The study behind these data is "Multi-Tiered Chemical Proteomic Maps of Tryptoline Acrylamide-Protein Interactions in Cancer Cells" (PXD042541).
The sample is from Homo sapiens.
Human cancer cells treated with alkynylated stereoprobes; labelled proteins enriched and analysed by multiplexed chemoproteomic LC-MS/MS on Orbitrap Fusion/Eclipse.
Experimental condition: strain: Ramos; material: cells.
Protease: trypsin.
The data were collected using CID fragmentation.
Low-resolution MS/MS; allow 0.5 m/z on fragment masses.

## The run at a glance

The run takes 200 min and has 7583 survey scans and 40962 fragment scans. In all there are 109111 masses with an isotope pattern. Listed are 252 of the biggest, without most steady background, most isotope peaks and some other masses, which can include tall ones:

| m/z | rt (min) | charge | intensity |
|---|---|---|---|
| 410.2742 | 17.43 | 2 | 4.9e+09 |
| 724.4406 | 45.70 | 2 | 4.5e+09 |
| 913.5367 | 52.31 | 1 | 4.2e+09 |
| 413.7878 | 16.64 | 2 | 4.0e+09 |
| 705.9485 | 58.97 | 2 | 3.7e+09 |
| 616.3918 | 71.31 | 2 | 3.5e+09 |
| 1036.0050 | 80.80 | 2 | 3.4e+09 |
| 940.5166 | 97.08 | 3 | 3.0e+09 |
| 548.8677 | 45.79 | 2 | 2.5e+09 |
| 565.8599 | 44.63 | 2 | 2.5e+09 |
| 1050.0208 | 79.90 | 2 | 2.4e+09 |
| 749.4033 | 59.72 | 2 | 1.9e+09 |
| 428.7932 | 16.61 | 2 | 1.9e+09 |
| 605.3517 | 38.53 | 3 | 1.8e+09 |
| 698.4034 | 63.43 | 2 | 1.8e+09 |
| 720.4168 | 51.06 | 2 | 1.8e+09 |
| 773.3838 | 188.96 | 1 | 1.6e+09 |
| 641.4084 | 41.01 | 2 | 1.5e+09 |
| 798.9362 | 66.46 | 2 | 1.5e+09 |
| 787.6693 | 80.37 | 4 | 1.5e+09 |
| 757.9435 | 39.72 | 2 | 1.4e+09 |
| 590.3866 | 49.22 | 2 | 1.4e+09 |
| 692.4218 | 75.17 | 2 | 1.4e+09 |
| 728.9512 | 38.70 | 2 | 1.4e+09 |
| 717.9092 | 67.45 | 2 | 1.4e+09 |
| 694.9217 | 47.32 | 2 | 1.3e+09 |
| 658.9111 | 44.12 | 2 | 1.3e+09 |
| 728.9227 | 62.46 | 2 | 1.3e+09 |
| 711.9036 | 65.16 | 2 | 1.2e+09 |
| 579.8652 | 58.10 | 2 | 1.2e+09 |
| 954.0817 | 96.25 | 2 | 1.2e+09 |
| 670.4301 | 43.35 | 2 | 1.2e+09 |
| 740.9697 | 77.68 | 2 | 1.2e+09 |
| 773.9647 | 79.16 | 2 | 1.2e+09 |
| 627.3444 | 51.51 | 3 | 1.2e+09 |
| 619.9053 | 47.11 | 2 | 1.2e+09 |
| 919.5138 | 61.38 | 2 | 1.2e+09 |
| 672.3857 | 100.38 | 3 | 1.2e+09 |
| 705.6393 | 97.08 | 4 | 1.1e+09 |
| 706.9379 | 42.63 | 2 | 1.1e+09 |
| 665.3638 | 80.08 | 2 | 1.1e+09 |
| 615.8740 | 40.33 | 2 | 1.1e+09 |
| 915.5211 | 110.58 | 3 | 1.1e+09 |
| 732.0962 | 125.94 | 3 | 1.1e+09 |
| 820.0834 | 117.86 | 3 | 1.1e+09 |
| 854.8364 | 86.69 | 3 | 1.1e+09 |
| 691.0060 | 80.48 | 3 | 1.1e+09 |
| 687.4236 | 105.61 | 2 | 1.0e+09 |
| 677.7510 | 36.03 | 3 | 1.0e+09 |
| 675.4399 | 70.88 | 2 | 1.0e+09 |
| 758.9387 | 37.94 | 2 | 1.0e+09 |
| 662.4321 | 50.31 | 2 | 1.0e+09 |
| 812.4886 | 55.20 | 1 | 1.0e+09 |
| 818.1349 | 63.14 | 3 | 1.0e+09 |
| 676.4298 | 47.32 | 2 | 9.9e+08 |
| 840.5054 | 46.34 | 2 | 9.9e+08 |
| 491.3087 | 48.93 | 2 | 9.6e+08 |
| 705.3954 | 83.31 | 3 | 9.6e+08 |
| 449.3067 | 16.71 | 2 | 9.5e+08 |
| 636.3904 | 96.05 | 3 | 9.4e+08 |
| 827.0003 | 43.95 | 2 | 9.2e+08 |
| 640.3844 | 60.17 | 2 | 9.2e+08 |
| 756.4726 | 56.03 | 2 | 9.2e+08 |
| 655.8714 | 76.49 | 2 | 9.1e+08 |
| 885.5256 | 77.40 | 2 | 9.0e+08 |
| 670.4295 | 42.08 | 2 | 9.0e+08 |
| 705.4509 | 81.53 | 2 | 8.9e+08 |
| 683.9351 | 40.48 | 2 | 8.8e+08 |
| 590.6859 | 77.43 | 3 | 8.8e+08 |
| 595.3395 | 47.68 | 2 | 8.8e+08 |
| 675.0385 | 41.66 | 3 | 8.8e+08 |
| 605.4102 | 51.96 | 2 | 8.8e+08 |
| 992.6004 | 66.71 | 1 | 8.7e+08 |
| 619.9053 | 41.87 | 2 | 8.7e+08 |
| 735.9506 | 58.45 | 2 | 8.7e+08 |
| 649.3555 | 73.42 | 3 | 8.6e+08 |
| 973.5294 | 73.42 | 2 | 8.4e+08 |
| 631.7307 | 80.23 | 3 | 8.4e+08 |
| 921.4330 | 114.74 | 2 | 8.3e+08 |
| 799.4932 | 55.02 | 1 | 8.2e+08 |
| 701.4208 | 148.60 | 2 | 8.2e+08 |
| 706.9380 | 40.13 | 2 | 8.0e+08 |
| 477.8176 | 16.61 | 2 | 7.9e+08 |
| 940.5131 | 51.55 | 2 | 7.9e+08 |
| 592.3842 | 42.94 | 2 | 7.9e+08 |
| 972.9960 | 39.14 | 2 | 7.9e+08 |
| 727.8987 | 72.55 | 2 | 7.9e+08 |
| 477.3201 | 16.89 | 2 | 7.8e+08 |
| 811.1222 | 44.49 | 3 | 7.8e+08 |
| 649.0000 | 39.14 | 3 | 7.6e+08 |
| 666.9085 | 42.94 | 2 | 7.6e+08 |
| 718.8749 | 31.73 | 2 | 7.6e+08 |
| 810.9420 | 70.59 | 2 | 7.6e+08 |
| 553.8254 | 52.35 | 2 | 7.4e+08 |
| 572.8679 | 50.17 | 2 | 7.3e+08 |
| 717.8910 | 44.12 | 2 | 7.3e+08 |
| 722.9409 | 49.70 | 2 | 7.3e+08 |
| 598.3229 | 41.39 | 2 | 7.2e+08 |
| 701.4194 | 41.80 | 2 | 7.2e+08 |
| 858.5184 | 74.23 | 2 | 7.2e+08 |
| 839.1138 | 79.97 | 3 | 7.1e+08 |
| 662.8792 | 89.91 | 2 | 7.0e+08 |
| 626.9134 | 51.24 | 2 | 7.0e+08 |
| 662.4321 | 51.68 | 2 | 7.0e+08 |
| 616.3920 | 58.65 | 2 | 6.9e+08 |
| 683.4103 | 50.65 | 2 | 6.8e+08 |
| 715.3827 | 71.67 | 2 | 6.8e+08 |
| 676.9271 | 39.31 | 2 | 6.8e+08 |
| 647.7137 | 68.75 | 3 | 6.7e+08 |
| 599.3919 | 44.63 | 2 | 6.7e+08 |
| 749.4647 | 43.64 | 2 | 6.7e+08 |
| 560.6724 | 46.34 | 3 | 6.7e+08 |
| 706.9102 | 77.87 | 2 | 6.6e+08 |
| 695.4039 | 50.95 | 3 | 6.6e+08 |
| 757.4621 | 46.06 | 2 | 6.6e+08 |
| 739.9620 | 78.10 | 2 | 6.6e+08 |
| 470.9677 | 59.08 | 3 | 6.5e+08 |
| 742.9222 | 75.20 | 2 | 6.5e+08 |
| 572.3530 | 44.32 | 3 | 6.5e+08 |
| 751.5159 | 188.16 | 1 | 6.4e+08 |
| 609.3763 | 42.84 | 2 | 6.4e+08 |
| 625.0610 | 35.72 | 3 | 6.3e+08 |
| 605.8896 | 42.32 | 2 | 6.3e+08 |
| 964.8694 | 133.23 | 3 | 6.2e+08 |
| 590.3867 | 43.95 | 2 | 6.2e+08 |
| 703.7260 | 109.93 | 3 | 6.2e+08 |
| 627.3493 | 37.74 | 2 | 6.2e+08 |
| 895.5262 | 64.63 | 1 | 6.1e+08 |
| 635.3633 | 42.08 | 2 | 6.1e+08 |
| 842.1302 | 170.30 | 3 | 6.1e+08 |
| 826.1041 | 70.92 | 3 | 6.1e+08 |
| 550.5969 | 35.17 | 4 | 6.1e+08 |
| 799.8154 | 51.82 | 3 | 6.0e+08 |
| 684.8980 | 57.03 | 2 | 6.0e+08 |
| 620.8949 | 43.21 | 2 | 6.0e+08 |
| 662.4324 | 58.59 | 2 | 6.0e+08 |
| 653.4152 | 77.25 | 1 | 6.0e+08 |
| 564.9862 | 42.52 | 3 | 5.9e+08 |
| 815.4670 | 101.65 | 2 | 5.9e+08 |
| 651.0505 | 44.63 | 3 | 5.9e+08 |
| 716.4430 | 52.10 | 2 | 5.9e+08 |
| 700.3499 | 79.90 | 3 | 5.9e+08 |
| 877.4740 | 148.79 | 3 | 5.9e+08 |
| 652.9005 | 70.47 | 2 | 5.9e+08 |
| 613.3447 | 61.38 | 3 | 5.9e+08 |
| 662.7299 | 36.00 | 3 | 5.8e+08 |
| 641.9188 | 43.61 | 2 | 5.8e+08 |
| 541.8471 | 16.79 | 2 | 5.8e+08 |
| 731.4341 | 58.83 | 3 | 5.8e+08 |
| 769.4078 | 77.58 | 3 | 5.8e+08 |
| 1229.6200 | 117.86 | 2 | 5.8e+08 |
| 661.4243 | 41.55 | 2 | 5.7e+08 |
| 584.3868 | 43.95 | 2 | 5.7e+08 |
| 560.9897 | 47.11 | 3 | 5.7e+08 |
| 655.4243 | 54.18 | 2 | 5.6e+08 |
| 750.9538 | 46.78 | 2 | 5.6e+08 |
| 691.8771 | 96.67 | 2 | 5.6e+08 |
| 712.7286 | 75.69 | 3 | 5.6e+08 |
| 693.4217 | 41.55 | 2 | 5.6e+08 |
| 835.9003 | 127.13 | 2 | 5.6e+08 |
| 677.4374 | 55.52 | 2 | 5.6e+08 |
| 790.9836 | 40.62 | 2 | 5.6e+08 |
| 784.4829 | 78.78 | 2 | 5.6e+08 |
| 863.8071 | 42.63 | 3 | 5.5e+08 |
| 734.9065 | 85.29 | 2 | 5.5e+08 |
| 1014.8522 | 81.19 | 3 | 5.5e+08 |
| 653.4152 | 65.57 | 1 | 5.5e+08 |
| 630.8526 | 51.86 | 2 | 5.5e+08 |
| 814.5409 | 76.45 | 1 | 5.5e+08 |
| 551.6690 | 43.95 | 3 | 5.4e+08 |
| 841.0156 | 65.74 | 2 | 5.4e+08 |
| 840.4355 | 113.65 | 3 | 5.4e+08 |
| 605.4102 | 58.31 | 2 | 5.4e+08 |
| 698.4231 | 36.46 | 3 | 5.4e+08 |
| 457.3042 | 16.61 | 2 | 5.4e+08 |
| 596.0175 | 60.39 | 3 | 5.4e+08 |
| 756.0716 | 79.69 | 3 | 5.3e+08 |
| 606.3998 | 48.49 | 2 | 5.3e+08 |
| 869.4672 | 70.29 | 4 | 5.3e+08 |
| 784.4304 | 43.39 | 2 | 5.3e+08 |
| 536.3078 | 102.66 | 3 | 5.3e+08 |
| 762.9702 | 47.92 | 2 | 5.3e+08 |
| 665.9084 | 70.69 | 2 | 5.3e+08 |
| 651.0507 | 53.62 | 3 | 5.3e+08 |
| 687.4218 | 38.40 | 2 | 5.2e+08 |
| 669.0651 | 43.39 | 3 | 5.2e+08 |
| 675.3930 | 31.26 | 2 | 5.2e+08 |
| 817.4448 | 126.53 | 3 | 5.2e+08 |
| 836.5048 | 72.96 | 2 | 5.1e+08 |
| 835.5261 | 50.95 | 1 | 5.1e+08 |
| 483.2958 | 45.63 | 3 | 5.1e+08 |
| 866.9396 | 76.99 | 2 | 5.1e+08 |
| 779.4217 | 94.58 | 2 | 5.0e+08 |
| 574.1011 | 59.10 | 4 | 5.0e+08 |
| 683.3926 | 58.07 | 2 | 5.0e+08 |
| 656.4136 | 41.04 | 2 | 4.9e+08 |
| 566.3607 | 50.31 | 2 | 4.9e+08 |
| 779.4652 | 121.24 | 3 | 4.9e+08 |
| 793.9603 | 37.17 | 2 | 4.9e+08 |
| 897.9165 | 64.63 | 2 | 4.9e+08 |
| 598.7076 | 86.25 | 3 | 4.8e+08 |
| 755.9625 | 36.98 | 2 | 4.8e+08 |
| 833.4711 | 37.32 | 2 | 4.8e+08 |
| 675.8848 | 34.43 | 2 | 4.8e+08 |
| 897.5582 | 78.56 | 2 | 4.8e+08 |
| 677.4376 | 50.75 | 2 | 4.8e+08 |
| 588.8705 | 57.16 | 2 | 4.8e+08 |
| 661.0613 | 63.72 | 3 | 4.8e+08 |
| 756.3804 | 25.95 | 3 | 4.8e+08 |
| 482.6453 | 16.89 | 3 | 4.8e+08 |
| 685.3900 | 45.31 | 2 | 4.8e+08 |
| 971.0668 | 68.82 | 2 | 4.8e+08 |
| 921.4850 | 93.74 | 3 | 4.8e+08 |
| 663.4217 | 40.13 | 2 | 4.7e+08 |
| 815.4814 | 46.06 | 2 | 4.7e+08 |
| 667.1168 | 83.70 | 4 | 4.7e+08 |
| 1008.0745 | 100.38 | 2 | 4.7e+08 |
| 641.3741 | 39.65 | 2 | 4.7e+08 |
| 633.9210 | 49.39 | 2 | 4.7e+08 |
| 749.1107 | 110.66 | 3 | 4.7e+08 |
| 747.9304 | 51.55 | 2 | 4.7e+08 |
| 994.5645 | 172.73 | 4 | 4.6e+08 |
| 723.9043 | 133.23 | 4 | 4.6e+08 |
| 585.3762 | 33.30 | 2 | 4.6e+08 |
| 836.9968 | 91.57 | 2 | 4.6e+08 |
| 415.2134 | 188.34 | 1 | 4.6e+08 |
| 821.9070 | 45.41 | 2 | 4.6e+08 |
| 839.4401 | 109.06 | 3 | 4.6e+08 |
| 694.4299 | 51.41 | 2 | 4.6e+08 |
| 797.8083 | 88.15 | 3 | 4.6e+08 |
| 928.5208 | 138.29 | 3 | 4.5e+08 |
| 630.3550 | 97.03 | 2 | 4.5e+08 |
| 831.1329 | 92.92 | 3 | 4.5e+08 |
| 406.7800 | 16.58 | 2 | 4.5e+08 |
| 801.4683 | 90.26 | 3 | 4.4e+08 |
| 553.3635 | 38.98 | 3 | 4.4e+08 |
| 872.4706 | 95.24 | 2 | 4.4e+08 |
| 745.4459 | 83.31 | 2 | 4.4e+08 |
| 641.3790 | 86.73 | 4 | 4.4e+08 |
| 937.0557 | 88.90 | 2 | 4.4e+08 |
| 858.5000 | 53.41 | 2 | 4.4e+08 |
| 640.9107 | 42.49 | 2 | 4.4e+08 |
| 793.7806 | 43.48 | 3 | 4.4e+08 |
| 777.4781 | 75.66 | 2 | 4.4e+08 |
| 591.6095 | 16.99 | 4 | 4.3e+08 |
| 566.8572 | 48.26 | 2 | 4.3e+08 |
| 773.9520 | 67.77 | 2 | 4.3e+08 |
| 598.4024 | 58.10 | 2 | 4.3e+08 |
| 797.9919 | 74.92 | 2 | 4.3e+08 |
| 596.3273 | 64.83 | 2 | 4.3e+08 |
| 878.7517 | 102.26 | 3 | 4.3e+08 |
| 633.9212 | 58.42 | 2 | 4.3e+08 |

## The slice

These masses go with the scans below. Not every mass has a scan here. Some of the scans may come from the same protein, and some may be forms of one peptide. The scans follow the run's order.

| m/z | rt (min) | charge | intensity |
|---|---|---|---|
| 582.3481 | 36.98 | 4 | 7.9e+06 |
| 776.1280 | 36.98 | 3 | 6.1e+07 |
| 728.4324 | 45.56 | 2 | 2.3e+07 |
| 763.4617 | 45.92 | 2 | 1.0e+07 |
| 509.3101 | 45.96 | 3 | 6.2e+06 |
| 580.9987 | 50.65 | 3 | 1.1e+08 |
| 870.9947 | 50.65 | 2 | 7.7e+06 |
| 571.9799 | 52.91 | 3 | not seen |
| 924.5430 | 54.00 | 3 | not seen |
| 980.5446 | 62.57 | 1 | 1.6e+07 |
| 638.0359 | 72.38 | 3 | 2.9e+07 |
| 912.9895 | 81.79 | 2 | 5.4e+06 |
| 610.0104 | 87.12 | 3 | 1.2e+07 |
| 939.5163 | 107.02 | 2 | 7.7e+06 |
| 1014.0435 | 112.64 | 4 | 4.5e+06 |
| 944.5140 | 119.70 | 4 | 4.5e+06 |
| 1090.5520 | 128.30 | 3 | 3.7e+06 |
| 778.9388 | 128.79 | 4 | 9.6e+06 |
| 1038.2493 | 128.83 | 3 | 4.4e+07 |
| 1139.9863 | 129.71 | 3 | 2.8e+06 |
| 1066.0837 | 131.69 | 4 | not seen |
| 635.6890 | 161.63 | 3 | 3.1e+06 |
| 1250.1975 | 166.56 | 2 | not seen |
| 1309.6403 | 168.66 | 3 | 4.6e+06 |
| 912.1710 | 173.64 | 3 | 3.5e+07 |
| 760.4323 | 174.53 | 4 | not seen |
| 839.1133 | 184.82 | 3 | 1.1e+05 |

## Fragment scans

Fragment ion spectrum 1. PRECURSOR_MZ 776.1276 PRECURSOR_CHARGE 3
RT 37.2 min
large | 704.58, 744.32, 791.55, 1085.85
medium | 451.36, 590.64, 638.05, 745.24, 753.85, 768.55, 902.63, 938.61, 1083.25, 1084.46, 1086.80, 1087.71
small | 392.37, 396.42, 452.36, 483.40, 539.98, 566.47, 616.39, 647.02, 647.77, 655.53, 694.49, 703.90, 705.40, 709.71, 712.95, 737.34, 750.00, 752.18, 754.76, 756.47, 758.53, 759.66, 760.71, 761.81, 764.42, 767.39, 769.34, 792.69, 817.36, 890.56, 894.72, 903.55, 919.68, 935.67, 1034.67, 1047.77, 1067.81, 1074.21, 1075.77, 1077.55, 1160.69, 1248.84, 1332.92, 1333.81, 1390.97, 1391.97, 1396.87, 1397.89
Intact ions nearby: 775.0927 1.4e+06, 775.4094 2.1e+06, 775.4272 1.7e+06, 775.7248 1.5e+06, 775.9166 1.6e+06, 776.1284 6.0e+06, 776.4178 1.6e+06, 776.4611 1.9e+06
Peak identities:
451.36  y1
566.47  y2
694.49  y3
791.55  y4
919.68  y5
1034.67  y6
1248.84  y8
647.02  b6 2+
704.58  b7 2+
768.55  b8 2+
938.61  b11 2+
902.63  y5-NH3
452.36  y1 isotope
792.69  y4 isotope
903.55  y5-NH3 isotope
Best match: (tmtpro)-K(tmtpro)NNLTLDQPQDK(tmtpro)
Reliability: 99%
Source protein: TRAF family member-associated NF-kappa-B activator (TANK, Q92844)

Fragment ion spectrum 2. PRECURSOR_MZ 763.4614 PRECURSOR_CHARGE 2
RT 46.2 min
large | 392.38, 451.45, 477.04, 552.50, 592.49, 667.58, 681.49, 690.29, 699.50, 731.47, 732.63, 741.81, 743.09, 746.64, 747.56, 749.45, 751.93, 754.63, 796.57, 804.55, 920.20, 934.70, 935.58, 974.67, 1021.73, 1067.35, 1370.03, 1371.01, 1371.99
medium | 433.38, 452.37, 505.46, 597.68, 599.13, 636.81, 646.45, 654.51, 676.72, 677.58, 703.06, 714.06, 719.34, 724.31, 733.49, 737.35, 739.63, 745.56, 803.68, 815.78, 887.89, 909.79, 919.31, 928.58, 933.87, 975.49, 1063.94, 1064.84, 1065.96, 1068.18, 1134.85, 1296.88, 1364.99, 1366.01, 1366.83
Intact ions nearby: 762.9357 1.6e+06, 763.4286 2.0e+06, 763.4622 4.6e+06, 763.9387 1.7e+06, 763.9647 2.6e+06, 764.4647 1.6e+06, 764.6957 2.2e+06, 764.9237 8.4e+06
Peak identities:
451.45  y1
552.50  y2
667.58  y3
934.70  y6
1021.73  y7
1134.85  y8
392.38  b1
505.46  b2
592.49  b3
746.64  b5
974.67  b7
433.38  y1-H2O
754.63  precursor-H2O 2+
935.58  y6 isotope
975.49  b7 isotope
Best match: (tmtpro)-SLSPGLDTK(tmtpro)
Reliability: 99%
Source protein: Pseudouridylate synthase TRUB2, mitochondrial (TRUB2, O95900)

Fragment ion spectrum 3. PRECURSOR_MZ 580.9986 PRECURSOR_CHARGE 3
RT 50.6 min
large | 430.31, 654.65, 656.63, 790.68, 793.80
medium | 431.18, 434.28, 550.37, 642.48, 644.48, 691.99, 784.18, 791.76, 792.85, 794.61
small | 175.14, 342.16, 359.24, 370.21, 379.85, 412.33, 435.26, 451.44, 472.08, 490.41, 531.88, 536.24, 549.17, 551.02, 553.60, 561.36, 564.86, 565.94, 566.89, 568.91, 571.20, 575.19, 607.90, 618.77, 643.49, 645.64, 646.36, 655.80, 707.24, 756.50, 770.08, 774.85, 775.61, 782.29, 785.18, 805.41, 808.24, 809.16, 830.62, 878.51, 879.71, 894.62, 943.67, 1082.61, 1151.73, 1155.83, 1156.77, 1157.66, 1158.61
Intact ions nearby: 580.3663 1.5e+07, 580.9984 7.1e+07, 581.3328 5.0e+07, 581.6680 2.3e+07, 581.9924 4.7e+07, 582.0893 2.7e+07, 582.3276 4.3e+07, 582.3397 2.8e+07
Peak identities:
430.31  y4
642.48  y6
654.65  y11 2+
434.28  b1
644.48  b3
830.62  b4
550.37  b6 2+
656.63  b8 2+
691.99  b9 2+
784.18  b11 2+
412.33  y4-H2O
575.19  precursor-H2O 3+
431.18  y4 isotope
435.26  b1 isotope
643.49  y6 isotope
645.64  b3 isotope
Best match: (tmtpro)-EPLWIRPDAPSR
Reliability: 99%
Source protein: Cystathionine beta-synthase (CBS, P35520)

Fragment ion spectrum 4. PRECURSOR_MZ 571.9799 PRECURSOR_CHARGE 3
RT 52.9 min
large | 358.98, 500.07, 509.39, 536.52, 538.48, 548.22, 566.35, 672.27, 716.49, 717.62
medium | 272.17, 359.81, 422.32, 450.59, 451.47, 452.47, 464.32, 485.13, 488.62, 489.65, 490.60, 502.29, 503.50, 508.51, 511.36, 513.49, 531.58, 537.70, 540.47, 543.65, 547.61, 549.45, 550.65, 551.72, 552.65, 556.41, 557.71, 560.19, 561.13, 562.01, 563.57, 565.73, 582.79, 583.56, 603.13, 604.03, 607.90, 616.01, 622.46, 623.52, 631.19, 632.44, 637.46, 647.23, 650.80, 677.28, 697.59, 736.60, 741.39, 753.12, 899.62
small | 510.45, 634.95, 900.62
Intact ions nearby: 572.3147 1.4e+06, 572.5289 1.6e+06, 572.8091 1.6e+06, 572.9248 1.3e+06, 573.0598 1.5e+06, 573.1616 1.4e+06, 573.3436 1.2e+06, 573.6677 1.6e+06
Peak identities: -
Best match: no reliable match

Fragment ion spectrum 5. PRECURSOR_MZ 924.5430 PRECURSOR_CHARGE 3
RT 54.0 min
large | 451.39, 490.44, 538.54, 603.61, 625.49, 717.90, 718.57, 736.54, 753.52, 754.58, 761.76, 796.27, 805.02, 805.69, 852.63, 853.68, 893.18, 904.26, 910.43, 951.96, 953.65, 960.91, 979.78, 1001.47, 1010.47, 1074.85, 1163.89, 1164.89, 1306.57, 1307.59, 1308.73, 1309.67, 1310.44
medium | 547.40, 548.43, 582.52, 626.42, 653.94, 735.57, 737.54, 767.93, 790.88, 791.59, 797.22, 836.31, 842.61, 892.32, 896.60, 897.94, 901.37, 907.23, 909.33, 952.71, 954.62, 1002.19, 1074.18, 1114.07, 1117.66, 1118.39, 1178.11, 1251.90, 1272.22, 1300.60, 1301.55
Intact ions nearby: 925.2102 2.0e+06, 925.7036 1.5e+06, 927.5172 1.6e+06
Peak identities:
451.39  y1
538.54  y2
625.49  y3
753.52  y4
852.63  y5
953.65  y6
1163.89  y8
582.52  y8 2+
547.40  b2
979.78  b3
490.44  b3 2+
603.61  b5 2+
653.94  b6 2+
761.76  b8 2+
805.02  b9 2+
910.43  b11 2+
960.91  b12 2+
1010.47  b13 2+
1074.18  b14 2+
1117.66  b15 2+
736.54  y4-NH3
626.42  y3 isotope
737.54  y4-NH3 isotope
754.58  y4 isotope
954.62  y6 isotope
1164.89  y8 isotope
Best match: (tmtpro)-LEK(tmtpro)PETQSSPITVQSSK(tmtpro)
Reliability: 99%
Source protein: Integrator complex subunit 12 (INTS12, Q96CB8)

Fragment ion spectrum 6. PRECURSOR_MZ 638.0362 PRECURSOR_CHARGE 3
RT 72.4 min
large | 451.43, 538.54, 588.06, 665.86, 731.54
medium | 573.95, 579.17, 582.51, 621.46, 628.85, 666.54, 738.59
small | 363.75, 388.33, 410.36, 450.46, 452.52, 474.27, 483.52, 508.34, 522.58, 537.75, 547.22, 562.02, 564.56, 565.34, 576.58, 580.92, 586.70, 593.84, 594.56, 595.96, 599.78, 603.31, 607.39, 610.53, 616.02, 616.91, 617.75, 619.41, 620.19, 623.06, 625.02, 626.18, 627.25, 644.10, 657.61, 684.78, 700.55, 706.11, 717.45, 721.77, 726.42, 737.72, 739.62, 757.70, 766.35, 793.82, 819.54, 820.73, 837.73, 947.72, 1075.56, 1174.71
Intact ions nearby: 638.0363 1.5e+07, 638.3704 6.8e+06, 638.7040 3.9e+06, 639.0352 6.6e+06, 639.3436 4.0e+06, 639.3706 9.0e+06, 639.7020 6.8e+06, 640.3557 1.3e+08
Peak identities:
451.43  y1
582.51  y2
738.59  y4
483.52  y6 2+
819.54  b6
947.72  b7
538.54  b8 2+
1174.71  b9
588.06  b9 2+
665.86  b11 2+
731.54  b12 2+ or y11-H2O 2+
452.52  y1 isotope
739.62  y4 isotope
820.73  b6 isotope
Best match: (tmtpro)-AGSEGLQQVVGMK(tmtpro)
Reliability: 99%
Source protein: Immunity-related GTPase family Q protein (IRGQ, Q8WZA9)

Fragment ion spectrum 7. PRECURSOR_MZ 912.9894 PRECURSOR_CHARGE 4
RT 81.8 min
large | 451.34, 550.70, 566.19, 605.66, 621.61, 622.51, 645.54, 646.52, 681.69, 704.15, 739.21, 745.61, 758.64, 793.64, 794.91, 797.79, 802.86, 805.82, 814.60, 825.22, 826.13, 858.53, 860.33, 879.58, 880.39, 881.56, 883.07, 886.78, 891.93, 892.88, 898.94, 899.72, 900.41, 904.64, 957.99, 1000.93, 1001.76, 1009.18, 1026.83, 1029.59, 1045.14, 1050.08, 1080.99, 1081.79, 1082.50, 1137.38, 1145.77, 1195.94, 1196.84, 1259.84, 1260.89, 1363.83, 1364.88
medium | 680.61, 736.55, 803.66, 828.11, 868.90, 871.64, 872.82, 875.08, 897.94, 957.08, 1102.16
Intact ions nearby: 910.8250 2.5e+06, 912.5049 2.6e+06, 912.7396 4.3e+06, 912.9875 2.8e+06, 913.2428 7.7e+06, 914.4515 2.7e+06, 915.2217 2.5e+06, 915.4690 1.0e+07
Peak identities:
451.34  y1
566.19  y2
957.08  y11 2+
1000.93  y12 2+
1080.99  y13 2+
645.54  b3
1029.59  b7
825.22  b12 2+
868.90  b13 2+
1259.84  y16 2+ or b9
Best match: (tmtpro)-LNIPDTATETQC(cam)SVPIQC(cam)TDK(tmtpro)TDK(tmtpro) at M+1
Reliability: 95%
Source protein: TRAF family member-associated NF-kappa-B activator (TANK, Q92844)

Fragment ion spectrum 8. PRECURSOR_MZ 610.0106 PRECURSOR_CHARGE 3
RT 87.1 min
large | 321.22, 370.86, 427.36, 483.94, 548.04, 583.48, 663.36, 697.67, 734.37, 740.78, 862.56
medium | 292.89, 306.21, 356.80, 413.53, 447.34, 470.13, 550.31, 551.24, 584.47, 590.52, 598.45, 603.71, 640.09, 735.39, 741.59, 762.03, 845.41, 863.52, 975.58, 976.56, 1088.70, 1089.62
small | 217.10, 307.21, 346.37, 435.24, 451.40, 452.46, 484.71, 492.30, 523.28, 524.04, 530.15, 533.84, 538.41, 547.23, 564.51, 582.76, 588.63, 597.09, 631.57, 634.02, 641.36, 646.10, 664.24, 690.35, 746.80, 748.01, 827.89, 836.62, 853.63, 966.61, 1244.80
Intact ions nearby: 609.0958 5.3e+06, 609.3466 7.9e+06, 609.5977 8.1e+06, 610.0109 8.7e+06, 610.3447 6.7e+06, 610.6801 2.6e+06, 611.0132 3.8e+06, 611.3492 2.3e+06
Peak identities:
306.21  y2
435.24  y3
550.31  y4
663.36  y5
734.37  y6
862.56  y7
975.58  y8
1088.70  y9
1244.80  y11
447.34  b2
292.89  b3 2+
641.36  b4
321.22  b4 2+
370.86  b5 2+
853.63  b6
427.36  b6 2+
966.61  b7
483.94  b7 2+
548.04  b8 2+
583.48  b9 2+
640.09  b10 2+
697.67  b11 2+
762.03  b12 2+
845.41  y7-NH3
551.24  y4 isotope
664.24  y5 isotope
735.39  y6 isotope
863.52  y7 isotope
976.56  y8 isotope
1089.62  y9 isotope
Best match: (tmtpro)-AAHGVLLQALDEMR
Reliability: 99%
Source protein: Immunity-related GTPase family Q protein (IRGQ, Q8WZA9)

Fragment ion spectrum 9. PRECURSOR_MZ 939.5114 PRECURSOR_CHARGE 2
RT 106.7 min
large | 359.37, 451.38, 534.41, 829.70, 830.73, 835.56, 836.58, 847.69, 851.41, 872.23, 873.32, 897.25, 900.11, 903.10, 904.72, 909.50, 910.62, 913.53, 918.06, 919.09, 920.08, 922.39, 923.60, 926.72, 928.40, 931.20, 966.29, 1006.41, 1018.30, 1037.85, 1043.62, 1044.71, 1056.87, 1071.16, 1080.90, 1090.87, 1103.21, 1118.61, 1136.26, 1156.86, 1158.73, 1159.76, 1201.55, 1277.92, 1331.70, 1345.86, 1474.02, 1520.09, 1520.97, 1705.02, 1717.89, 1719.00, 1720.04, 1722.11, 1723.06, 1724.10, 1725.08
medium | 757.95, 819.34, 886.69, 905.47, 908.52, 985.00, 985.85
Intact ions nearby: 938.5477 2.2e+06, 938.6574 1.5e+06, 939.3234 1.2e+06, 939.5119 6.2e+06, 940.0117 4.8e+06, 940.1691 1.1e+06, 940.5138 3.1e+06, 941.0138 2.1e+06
Peak identities:
359.37  y3
829.70  y7
1043.62  y9
1158.73  y10
534.41  b2
835.56  b4
1520.09  b10
913.53  y8-NH3
Best match: (tmtpro)-TQWDLTNIQDAIR
Reliability: 90%
Source protein: Pseudouridylate synthase TRUB2, mitochondrial (TRUB2, O95900)

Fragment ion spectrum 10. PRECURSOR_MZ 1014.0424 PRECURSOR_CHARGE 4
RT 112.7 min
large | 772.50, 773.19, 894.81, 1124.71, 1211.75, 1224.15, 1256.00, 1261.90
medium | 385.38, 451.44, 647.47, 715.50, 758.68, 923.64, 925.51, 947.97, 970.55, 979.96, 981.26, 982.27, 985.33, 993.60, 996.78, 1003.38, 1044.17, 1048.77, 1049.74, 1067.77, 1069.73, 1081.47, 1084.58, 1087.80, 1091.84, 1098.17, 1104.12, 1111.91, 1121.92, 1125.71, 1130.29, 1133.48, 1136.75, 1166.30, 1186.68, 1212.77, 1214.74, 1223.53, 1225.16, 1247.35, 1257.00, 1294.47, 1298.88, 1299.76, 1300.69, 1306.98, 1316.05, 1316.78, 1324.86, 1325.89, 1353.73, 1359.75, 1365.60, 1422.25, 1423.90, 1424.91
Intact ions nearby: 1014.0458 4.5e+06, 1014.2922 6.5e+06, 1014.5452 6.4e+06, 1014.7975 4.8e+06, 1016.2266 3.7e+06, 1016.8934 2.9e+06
Peak identities:
385.38  y3
1067.77  y9
1124.71  y10
1211.75  y11
1324.86  y12
1423.90  y13
1256.00  y23 2+
1081.47  y26 3+
715.50  b4
925.51  b6
1111.91  b7
772.50  b8 2+
894.81  b10 2+
1121.92  b14 2+
1316.05  b18 2+
1365.60  b19 2+
1422.25  b20 2+
1306.98  b18-H2O 2+
1125.71  y10 isotope
1212.77  y11 isotope
1424.91  y13 isotope
Best match: (tmtpro)-GPQQPIWK(tmtpro)PFPNQDSDSVVLSGTDSELHIPR
Reliability: 90%
Source protein: TRAF family member-associated NF-kappa-B activator (TANK, Q92844)

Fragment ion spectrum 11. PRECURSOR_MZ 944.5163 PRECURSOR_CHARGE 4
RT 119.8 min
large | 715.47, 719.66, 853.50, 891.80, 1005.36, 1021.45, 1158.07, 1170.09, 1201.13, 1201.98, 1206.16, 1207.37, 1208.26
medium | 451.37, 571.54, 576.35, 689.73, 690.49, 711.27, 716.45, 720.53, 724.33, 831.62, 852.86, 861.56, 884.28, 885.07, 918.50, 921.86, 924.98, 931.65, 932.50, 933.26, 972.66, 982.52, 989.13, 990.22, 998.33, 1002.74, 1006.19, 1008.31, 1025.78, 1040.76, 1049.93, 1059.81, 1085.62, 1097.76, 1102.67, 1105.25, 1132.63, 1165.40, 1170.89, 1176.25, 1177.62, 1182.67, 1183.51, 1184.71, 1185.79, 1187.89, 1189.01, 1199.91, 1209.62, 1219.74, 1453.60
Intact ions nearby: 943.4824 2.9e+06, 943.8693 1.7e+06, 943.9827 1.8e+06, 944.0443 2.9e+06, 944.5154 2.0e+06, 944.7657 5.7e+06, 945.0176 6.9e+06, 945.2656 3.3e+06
Peak identities:
571.54  y5
715.47  y7
719.66  y14 2+
1005.36  y19 2+
576.35  b3
831.62  b6
1219.74  b9
884.28  b11 2+
998.33  b13 2+
1170.09  b16 2+
1201.13  b29 3+
982.52  y24 3+ or b22 3+
1105.25  b15 2+ or y28 3+
716.45  y7 isotope
Best match: (tmtpro)-SALIAALC(cam)DK(tmtpro)DVETLEAPEGRPDSGVPSLR
Reliability: 99%
Source protein: Immunity-related GTPase family Q protein (IRGQ, Q8WZA9)

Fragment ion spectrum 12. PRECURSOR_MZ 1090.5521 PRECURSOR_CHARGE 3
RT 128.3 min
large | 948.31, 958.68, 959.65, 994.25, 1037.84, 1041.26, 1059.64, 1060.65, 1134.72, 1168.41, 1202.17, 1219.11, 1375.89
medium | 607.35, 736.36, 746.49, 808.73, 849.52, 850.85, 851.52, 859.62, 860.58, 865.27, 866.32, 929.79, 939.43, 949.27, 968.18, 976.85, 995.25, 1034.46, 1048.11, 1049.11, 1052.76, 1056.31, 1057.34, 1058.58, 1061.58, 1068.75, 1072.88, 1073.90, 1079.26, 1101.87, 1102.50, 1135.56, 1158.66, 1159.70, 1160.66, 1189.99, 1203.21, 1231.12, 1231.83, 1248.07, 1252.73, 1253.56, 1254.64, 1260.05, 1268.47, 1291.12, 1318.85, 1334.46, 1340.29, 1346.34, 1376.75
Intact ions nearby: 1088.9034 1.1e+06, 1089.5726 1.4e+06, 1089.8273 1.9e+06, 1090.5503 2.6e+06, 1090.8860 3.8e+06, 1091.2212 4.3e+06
Peak identities:
607.35  y5
736.36  y6
849.52  y7
1059.64  y9
1158.66  y10
1056.31  y18 2+
1375.89  y24 2+
746.49  b4
859.62  b5
958.68  b6
1159.70  b8
948.31  b14 2+
976.85  b15 2+
1202.17  b19-H2O 2+
860.58  b5 isotope
959.65  b6 isotope
1060.65  y9 isotope
1160.66  b8 isotope
Best match: (tmtpro)-SQLLLVNSTQDNNYGC(cam)VPLLEDSETR
Reliability: 90%
Source protein: TRAF family member-associated NF-kappa-B activator (TANK, Q92844)

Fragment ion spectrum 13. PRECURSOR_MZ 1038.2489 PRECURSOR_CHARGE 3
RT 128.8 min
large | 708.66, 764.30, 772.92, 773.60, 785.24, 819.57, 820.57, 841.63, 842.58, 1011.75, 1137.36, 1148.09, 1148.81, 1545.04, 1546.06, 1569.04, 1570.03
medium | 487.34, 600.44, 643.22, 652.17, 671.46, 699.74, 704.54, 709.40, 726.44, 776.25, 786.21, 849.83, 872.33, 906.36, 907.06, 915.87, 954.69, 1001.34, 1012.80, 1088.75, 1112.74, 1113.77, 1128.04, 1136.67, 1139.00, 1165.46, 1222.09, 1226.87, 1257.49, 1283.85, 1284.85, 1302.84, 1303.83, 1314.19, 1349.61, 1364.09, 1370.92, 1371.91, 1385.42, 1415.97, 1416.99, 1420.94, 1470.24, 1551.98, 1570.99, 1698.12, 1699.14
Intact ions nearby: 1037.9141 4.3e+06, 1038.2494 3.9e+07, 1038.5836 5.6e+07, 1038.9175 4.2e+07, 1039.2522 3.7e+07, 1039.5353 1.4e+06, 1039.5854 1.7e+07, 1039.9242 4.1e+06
Peak identities:
600.44  y6
671.46  y7
841.63  y9
954.69  y10
1011.75  y11
1112.74  y12
1226.87  y13
1283.85  y14
1370.92  y15
1569.04  y17
785.24  y17 2+
1698.12  y18
849.83  y18 2+
906.36  y19 2+
1148.09  y24 2+
1364.09  y25 2+
819.57  b5
1088.75  b8
1302.84  b10
652.17  b10 2+
1415.97  b11
708.66  b11 2+
1545.04  b12
772.92  b12 2+
872.33  b14 2+
915.87  b15 2+
1001.34  b17 2+
1136.67  b20 2+
1165.46  b21 2+
1222.09  b22 2+
1257.49  b23 2+
1314.19  b24 2+
1349.61  b25 2+
1470.24  b28 2+
1551.98  y17-NH3
1284.85  b10-H2O
487.34  y5 or b7 2+
820.57  b5 isotope
842.58  y9 isotope
1012.80  y11 isotope
1113.77  y12 isotope
1303.83  b10 isotope
1371.91  y15 isotope
1416.99  b11 isotope
1546.06  b12 isotope
1570.03  y17 isotope
1699.14  y18 isotope
Best match: DGTLK(tmtpro)PGDTIIEPTSGNTGIGLALAAAVR
Reliability: 99%
Source protein: Cystathionine beta-synthase (CBS, P35520)

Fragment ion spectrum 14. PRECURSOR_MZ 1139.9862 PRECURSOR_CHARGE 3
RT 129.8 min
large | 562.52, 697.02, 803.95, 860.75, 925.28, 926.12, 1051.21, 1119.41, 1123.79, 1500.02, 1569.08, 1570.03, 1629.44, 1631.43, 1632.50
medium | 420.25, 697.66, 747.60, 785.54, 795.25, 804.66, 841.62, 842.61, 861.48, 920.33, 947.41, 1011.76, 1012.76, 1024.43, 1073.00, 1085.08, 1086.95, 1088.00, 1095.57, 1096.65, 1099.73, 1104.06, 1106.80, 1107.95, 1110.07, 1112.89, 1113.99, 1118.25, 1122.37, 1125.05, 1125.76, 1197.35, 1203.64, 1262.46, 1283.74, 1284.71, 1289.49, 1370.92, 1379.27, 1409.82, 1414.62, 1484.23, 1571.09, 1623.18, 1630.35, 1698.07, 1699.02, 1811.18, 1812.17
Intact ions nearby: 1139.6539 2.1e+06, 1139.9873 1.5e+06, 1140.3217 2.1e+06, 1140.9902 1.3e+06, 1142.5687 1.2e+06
Peak identities:
841.62  y9
1011.76  y11
1112.89  y12
1283.74  y14
1370.92  y15
1569.08  y17
1698.07  y18
1811.18  y19
947.41  y26 3+
420.25  b1
1123.79  b5
562.52  b5 2+
697.02  b8 2+
747.60  b9 2+
860.75  b11 2+
925.28  b12 2+
1024.43  b14 2+
1106.80  b5-NH3
1203.64  b18 2+ or b6-NH3
842.61  y9 isotope
1012.76  y11 isotope
1107.95  b5-NH3 isotope
1284.71  y14 isotope
1570.03  y17 isotope
1699.02  y18 isotope
1812.17  y19 isotope
Best match: (tmtpro)-DGTLK(tmtpro)PGDTIIEPTSGNTGIGLALAAAVR at M+1
Reliability: 85%
Alternative assignments: anything else - 15%
Source protein: Cystathionine beta-synthase (CBS, P35520)

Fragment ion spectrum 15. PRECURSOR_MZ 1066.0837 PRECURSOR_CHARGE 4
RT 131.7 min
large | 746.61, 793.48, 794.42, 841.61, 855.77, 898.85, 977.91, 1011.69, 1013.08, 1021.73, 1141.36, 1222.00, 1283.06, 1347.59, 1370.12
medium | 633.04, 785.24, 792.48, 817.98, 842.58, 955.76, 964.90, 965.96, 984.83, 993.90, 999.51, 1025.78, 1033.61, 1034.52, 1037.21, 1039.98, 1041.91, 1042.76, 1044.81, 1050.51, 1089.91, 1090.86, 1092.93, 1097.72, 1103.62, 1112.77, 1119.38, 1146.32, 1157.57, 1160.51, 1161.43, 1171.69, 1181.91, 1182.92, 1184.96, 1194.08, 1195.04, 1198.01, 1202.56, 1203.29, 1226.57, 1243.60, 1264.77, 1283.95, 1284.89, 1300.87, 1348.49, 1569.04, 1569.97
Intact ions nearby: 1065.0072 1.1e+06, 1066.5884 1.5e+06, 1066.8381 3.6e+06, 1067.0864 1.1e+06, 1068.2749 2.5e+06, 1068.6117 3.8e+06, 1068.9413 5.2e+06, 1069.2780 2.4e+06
Relative to scan 13, the neutral mass is about 1148.58 Da heavier. Shared peaks include that scan's y9, y11, y12, y17 and y17 2+. Shifted by that mass, divided by the ion's charge: that scan's b12 2+ to 1347.59 (b19 2+ here).
Peak identities:
841.61  y9
1011.69  y11
1112.77  y12
1569.04  y17
785.24  y17 2+
1013.08  y21 2+
793.48  b4
1264.77  b8
633.04  b8 2+
984.83  b12 2+
1119.38  b15 2+
1347.59  b19 2+
898.85  b19 3+
1141.36  b27 3+
1283.06  b18 2+ or b32 3+
794.42  b4 isotope
842.58  y9 isotope
1569.97  y17 isotope
Best match: (tmtpro)-MIEDAERDGTLK(tmtpro)PGDTIIEPTSGNTGIGLALAAAVR
Reliability: 90%
Source protein: Cystathionine beta-synthase (CBS, P35520)

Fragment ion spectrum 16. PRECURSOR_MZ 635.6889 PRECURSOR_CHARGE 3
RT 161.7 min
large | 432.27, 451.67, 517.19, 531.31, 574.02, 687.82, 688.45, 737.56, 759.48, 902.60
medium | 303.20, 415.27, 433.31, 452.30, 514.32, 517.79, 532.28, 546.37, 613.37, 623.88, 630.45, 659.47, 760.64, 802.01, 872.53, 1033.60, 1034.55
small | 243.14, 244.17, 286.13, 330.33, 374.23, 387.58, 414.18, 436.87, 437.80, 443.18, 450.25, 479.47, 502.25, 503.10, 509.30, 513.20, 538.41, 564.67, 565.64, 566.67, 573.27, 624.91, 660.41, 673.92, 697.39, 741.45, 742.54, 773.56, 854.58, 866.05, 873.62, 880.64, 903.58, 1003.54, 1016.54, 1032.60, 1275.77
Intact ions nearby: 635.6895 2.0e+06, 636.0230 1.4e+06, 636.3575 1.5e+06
Peak identities:
303.20  y2
432.27  y3
531.31  y4
630.45  y5
759.48  y6
872.53  y7
436.87  y7 2+
1003.54  y8
502.25  y8 2+
623.88  y10 2+
546.37  b2
659.47  b3
773.56  b4
902.60  b5
1033.60  b6
517.19  b6 2+
574.02  b7 2+
1275.77  b8
687.82  b9 2+
737.56  b10 2+
802.01  b11 2+
866.05  b12 2+
414.18  y3-H2O
415.27  y3-NH3
514.32  y4-NH3
613.37  y5-NH3
741.45  y6-H2O
1016.54  b6-NH3
532.28  y4 isotope
660.41  b3 isotope
742.54  y6-H2O isotope
760.64  y6 isotope
873.62  y7 isotope
903.58  b5 isotope
1034.55  b6 isotope
Best match: (tmtpro)-QILNEMLEVVEQR
Reliability: 99%
Source protein: [F-actin]-monooxygenase MICAL3 (MICAL3, Q7RTP6)

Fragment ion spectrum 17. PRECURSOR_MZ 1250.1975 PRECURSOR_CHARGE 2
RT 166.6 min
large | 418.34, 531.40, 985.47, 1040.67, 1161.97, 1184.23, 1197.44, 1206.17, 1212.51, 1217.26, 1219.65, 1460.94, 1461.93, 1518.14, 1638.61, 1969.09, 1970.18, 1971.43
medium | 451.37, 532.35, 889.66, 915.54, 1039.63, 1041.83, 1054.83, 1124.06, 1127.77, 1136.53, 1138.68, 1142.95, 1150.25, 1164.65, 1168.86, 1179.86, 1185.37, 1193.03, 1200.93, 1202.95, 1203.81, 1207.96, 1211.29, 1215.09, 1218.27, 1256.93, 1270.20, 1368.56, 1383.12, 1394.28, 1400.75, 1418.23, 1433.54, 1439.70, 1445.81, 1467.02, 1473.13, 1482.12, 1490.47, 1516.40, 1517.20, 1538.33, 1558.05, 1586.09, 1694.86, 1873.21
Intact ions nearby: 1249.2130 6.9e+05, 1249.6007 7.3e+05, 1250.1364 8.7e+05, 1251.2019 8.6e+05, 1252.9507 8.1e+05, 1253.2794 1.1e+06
Peak identities:
915.54  y9
1127.77  y11
1460.94  y14
1969.09  y19
985.47  y19 2+
418.34  b1
531.40  b2
1039.63  b7
532.35  b2 isotope
Best match: (tmtpro)-LLPPAQDGFEVLGAAELEAVR
Reliability: 90%
Source protein: Immunity-related GTPase family Q protein (IRGQ, Q8WZA9)

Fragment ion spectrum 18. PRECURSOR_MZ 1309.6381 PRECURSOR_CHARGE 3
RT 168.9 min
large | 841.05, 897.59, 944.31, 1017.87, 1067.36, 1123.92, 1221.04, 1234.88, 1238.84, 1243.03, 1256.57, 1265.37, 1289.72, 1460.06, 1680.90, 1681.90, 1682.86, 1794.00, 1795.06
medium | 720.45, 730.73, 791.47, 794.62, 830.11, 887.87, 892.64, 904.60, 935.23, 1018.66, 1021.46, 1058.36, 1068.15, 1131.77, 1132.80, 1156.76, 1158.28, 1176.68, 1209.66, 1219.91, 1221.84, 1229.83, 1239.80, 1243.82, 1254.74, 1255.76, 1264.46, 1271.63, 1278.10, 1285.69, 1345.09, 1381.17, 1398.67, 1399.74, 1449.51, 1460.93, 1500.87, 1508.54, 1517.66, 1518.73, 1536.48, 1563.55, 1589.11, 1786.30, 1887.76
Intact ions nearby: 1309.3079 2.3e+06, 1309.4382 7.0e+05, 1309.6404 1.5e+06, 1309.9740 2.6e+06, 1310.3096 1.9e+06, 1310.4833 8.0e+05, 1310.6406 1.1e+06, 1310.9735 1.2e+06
Peak identities:
892.64  y7
1238.84  y11
1398.67  y12
1234.88  y23 2+
720.45  b4
791.47  b5
904.60  b6
1131.77  b8
1460.06  b12
944.31  b17 2+
1067.36  b19 2+
1123.92  b20 2+
1265.37  b23 2+
1518.73  b28 2+
935.23  b17-H2O 2+
1058.36  b19-H2O 2+
1256.57  b23-H2O 2+
1017.87  b7 or b18 2+
1132.80  b8 isotope
1239.80  y11 isotope
1399.74  y12 isotope
Best match: (tmtpro)-DQTAALLNSAGLGAADLFVLPAN(deam)C(cam)GSSDGC(cam)EELER
Reliability: 25%
Alternative assignments: (tmtpro)-DQTAALLN(deam)SAGLGAADLFVLPANC(cam)GSSDGC(cam)EELER - 20%; (tmtpro)-DQTAALLNSAGLGAADLFVLPANC(cam)GSSDGC(cam)EELER at M+1 - 5%; anything else - 50%
Source protein: Immunity-related GTPase family Q protein (IRGQ, Q8WZA9), if the peptide is right

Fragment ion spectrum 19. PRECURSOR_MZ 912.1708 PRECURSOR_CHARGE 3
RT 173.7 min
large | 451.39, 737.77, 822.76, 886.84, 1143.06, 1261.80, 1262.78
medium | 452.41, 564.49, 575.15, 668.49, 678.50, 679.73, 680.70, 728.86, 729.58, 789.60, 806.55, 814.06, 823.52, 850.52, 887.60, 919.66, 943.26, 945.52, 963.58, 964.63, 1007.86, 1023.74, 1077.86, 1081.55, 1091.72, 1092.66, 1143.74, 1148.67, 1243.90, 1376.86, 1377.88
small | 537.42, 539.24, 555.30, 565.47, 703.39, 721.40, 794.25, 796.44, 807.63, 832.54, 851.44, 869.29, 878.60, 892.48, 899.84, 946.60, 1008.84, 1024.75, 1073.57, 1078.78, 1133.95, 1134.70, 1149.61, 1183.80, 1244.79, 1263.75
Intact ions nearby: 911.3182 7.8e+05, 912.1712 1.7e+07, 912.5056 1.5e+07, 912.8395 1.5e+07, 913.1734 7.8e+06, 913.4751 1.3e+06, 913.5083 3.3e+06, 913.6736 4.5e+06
Peak identities:
451.39  y1
564.49  y2
678.50  y3
806.55  y4
919.66  y5
822.76  y13 2+
886.84  y14 2+
943.26  y15 2+
1007.86  y16 2+
1081.55  y17 2+
721.40  b6
850.52  b7
963.58  b8
1091.72  b9
1148.67  b10
1376.86  b12
1143.06  b21 2+
789.60  y4-NH3
703.39  b6-H2O
832.54  b7-H2O
945.52  b8-H2O
1073.57  b9-H2O
737.77  y11 2+ or b13 2+
1261.80  y9 or b11
452.41  y1 isotope
565.47  y2 isotope
807.63  y4 isotope
851.44  b7 isotope
946.60  b8-H2O isotope
964.63  b8 isotope
1092.66  b9 isotope
1149.61  b10 isotope
1377.88  b12 isotope
Best match: TEETLFEIQGIDPIASAIQNLK(tmtpro)
Reliability: 99%
Source protein: TRAF family member-associated NF-kappa-B activator (TANK, Q92844)

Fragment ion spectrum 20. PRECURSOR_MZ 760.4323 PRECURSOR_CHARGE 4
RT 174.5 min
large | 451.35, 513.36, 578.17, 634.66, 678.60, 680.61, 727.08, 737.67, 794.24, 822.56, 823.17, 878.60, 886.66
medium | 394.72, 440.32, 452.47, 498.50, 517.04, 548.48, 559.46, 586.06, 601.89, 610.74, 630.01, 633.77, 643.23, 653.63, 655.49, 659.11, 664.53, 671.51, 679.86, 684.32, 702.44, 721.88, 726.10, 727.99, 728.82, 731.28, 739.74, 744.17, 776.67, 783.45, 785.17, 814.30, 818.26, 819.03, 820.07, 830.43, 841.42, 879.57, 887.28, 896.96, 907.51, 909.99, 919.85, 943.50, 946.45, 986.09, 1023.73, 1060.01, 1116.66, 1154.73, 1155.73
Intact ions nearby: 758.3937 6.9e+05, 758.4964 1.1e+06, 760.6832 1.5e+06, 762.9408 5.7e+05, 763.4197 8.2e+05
Compared with scan 19, this peptide measures about 304.21 Da heavier. Shared peaks include that scan's y1, y3, y5, y13 2+, y14 2+ and y15 2+. Moved by the same mass: that scan's b7 to 1154.73.
Peak identities:
451.35  y1
678.60  y3
919.85  y5
737.67  y11 2+
794.24  y12 2+
822.56  y13 2+
886.66  y14 2+
943.50  y15 2+
664.53  b3
878.60  b5
1154.73  b7
634.66  b8 2+
727.08  b10 2+
783.45  b11 2+
946.45  b14 2+
785.17  y12-H2O 2+
452.47  y1 isotope
879.57  b5 isotope
1155.73  b7 isotope
Best match: (tmtpro)-TEETLFEIQGIDPIASAIQNLK(tmtpro)
Reliability: 99%
Source protein: TRAF family member-associated NF-kappa-B activator (TANK, Q92844)

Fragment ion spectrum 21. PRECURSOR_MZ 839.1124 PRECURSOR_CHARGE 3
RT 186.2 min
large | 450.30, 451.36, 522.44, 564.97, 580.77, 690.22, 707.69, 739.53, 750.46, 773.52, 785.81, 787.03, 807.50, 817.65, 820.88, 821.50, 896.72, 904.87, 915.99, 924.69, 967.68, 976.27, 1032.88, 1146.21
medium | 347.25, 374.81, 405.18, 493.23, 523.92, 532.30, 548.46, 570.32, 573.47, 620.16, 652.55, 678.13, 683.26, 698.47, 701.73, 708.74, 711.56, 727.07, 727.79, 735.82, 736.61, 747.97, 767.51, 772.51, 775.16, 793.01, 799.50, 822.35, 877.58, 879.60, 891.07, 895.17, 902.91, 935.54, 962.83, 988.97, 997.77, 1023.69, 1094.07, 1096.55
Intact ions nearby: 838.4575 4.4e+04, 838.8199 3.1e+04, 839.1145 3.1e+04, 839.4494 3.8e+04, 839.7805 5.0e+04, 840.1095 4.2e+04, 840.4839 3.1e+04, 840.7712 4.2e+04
Peak identities: -
Best match: not identified

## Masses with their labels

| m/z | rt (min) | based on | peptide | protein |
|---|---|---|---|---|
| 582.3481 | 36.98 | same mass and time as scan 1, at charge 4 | (tmtpro)-K(tmtpro)NNLTLDQPQDK(tmtpro) | TANK |
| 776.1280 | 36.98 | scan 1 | (tmtpro)-K(tmtpro)NNLTLDQPQDK(tmtpro) | TANK |
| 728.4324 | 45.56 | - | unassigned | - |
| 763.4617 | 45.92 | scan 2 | (tmtpro)-SLSPGLDTK(tmtpro) | TRUB2 |
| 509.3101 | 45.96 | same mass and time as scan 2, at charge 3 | (tmtpro)-SLSPGLDTK(tmtpro) | TRUB2 |
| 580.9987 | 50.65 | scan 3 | (tmtpro)-EPLWIRPDAPSR | CBS |
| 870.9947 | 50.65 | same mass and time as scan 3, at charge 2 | (tmtpro)-EPLWIRPDAPSR | CBS |
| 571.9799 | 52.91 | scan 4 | unassigned | - |
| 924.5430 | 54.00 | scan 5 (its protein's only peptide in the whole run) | (tmtpro)-LEK(tmtpro)PETQSSPITVQSSK(tmtpro) | INTS12 (rests on one peptide) |
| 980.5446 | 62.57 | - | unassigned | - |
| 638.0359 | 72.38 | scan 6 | (tmtpro)-AGSEGLQQVVGMK(tmtpro) | IRGQ |
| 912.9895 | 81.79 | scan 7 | (tmtpro)-LNIPDTATETQC(cam)SVPIQC(cam)TDK(tmtpro)TDK(tmtpro) at M+1 | TANK |
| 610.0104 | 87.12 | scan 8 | (tmtpro)-AAHGVLLQALDEMR | IRGQ |
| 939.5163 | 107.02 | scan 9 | (tmtpro)-TQWDLTNIQDAIR | TRUB2 |
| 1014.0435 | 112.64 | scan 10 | (tmtpro)-GPQQPIWK(tmtpro)PFPNQDSDSVVLSGTDSELHIPR | TANK |
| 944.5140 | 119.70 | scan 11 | (tmtpro)-SALIAALC(cam)DK(tmtpro)DVETLEAPEGRPDSGVPSLR | IRGQ |
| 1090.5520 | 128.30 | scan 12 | (tmtpro)-SQLLLVNSTQDNNYGC(cam)VPLLEDSETR | TANK |
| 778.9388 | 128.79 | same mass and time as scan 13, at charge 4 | DGTLK(tmtpro)PGDTIIEPTSGNTGIGLALAAAVR | CBS |
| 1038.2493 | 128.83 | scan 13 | DGTLK(tmtpro)PGDTIIEPTSGNTGIGLALAAAVR | CBS |
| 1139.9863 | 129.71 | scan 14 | (tmtpro)-DGTLK(tmtpro)PGDTIIEPTSGNTGIGLALAAAVR at M+1 | CBS |
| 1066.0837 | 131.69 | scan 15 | (tmtpro)-MIEDAERDGTLK(tmtpro)PGDTIIEPTSGNTGIGLALAAAVR | CBS |
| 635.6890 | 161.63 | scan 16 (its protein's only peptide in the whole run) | (tmtpro)-QILNEMLEVVEQR | MICAL3 (rests on one peptide) |
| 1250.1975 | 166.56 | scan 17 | (tmtpro)-LLPPAQDGFEVLGAAELEAVR | IRGQ |
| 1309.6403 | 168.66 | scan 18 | (tmtpro)-DQTAALLNSAGLGAADLFVLPAN(deam)C(cam)GSSDGC(cam)EELER (only a guess) | IRGQ, if the peptide is right |
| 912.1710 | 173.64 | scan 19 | TEETLFEIQGIDPIASAIQNLK(tmtpro) | TANK |
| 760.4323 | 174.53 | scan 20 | (tmtpro)-TEETLFEIQGIDPIASAIQNLK(tmtpro) | TANK |
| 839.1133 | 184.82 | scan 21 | unassigned | - |

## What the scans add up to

- Scans 1, 7, 10, 12, 19 and 20: 5 peptides of TRAF family member-associated NF-kappa-B activator (TANK, Q92844). These scans cover residues 60-97, 166-189, 283-304 and 364-394 of its 425 residues.
- Scans 2 and 9: 2 peptides of Pseudouridylate synthase TRUB2, mitochondrial (TRUB2, O95900). These scans cover residues 272-284 and 297-305 of its 331 residues.
- Scans 3, 13, 14 and 15: 3 peptides of Cystathionine beta-synthase (CBS, P35520). These scans cover residues 40-51 and 126-161 of its 551 residues.
- Scans 6, 8, 11 and 17: 4 peptides of Immunity-related GTPase family Q protein (IRGQ, Q8WZA9). These scans cover residues 21-50, 178-198, 389-401 and 596-609 of its 623 residues. Scan 18 may belong here too.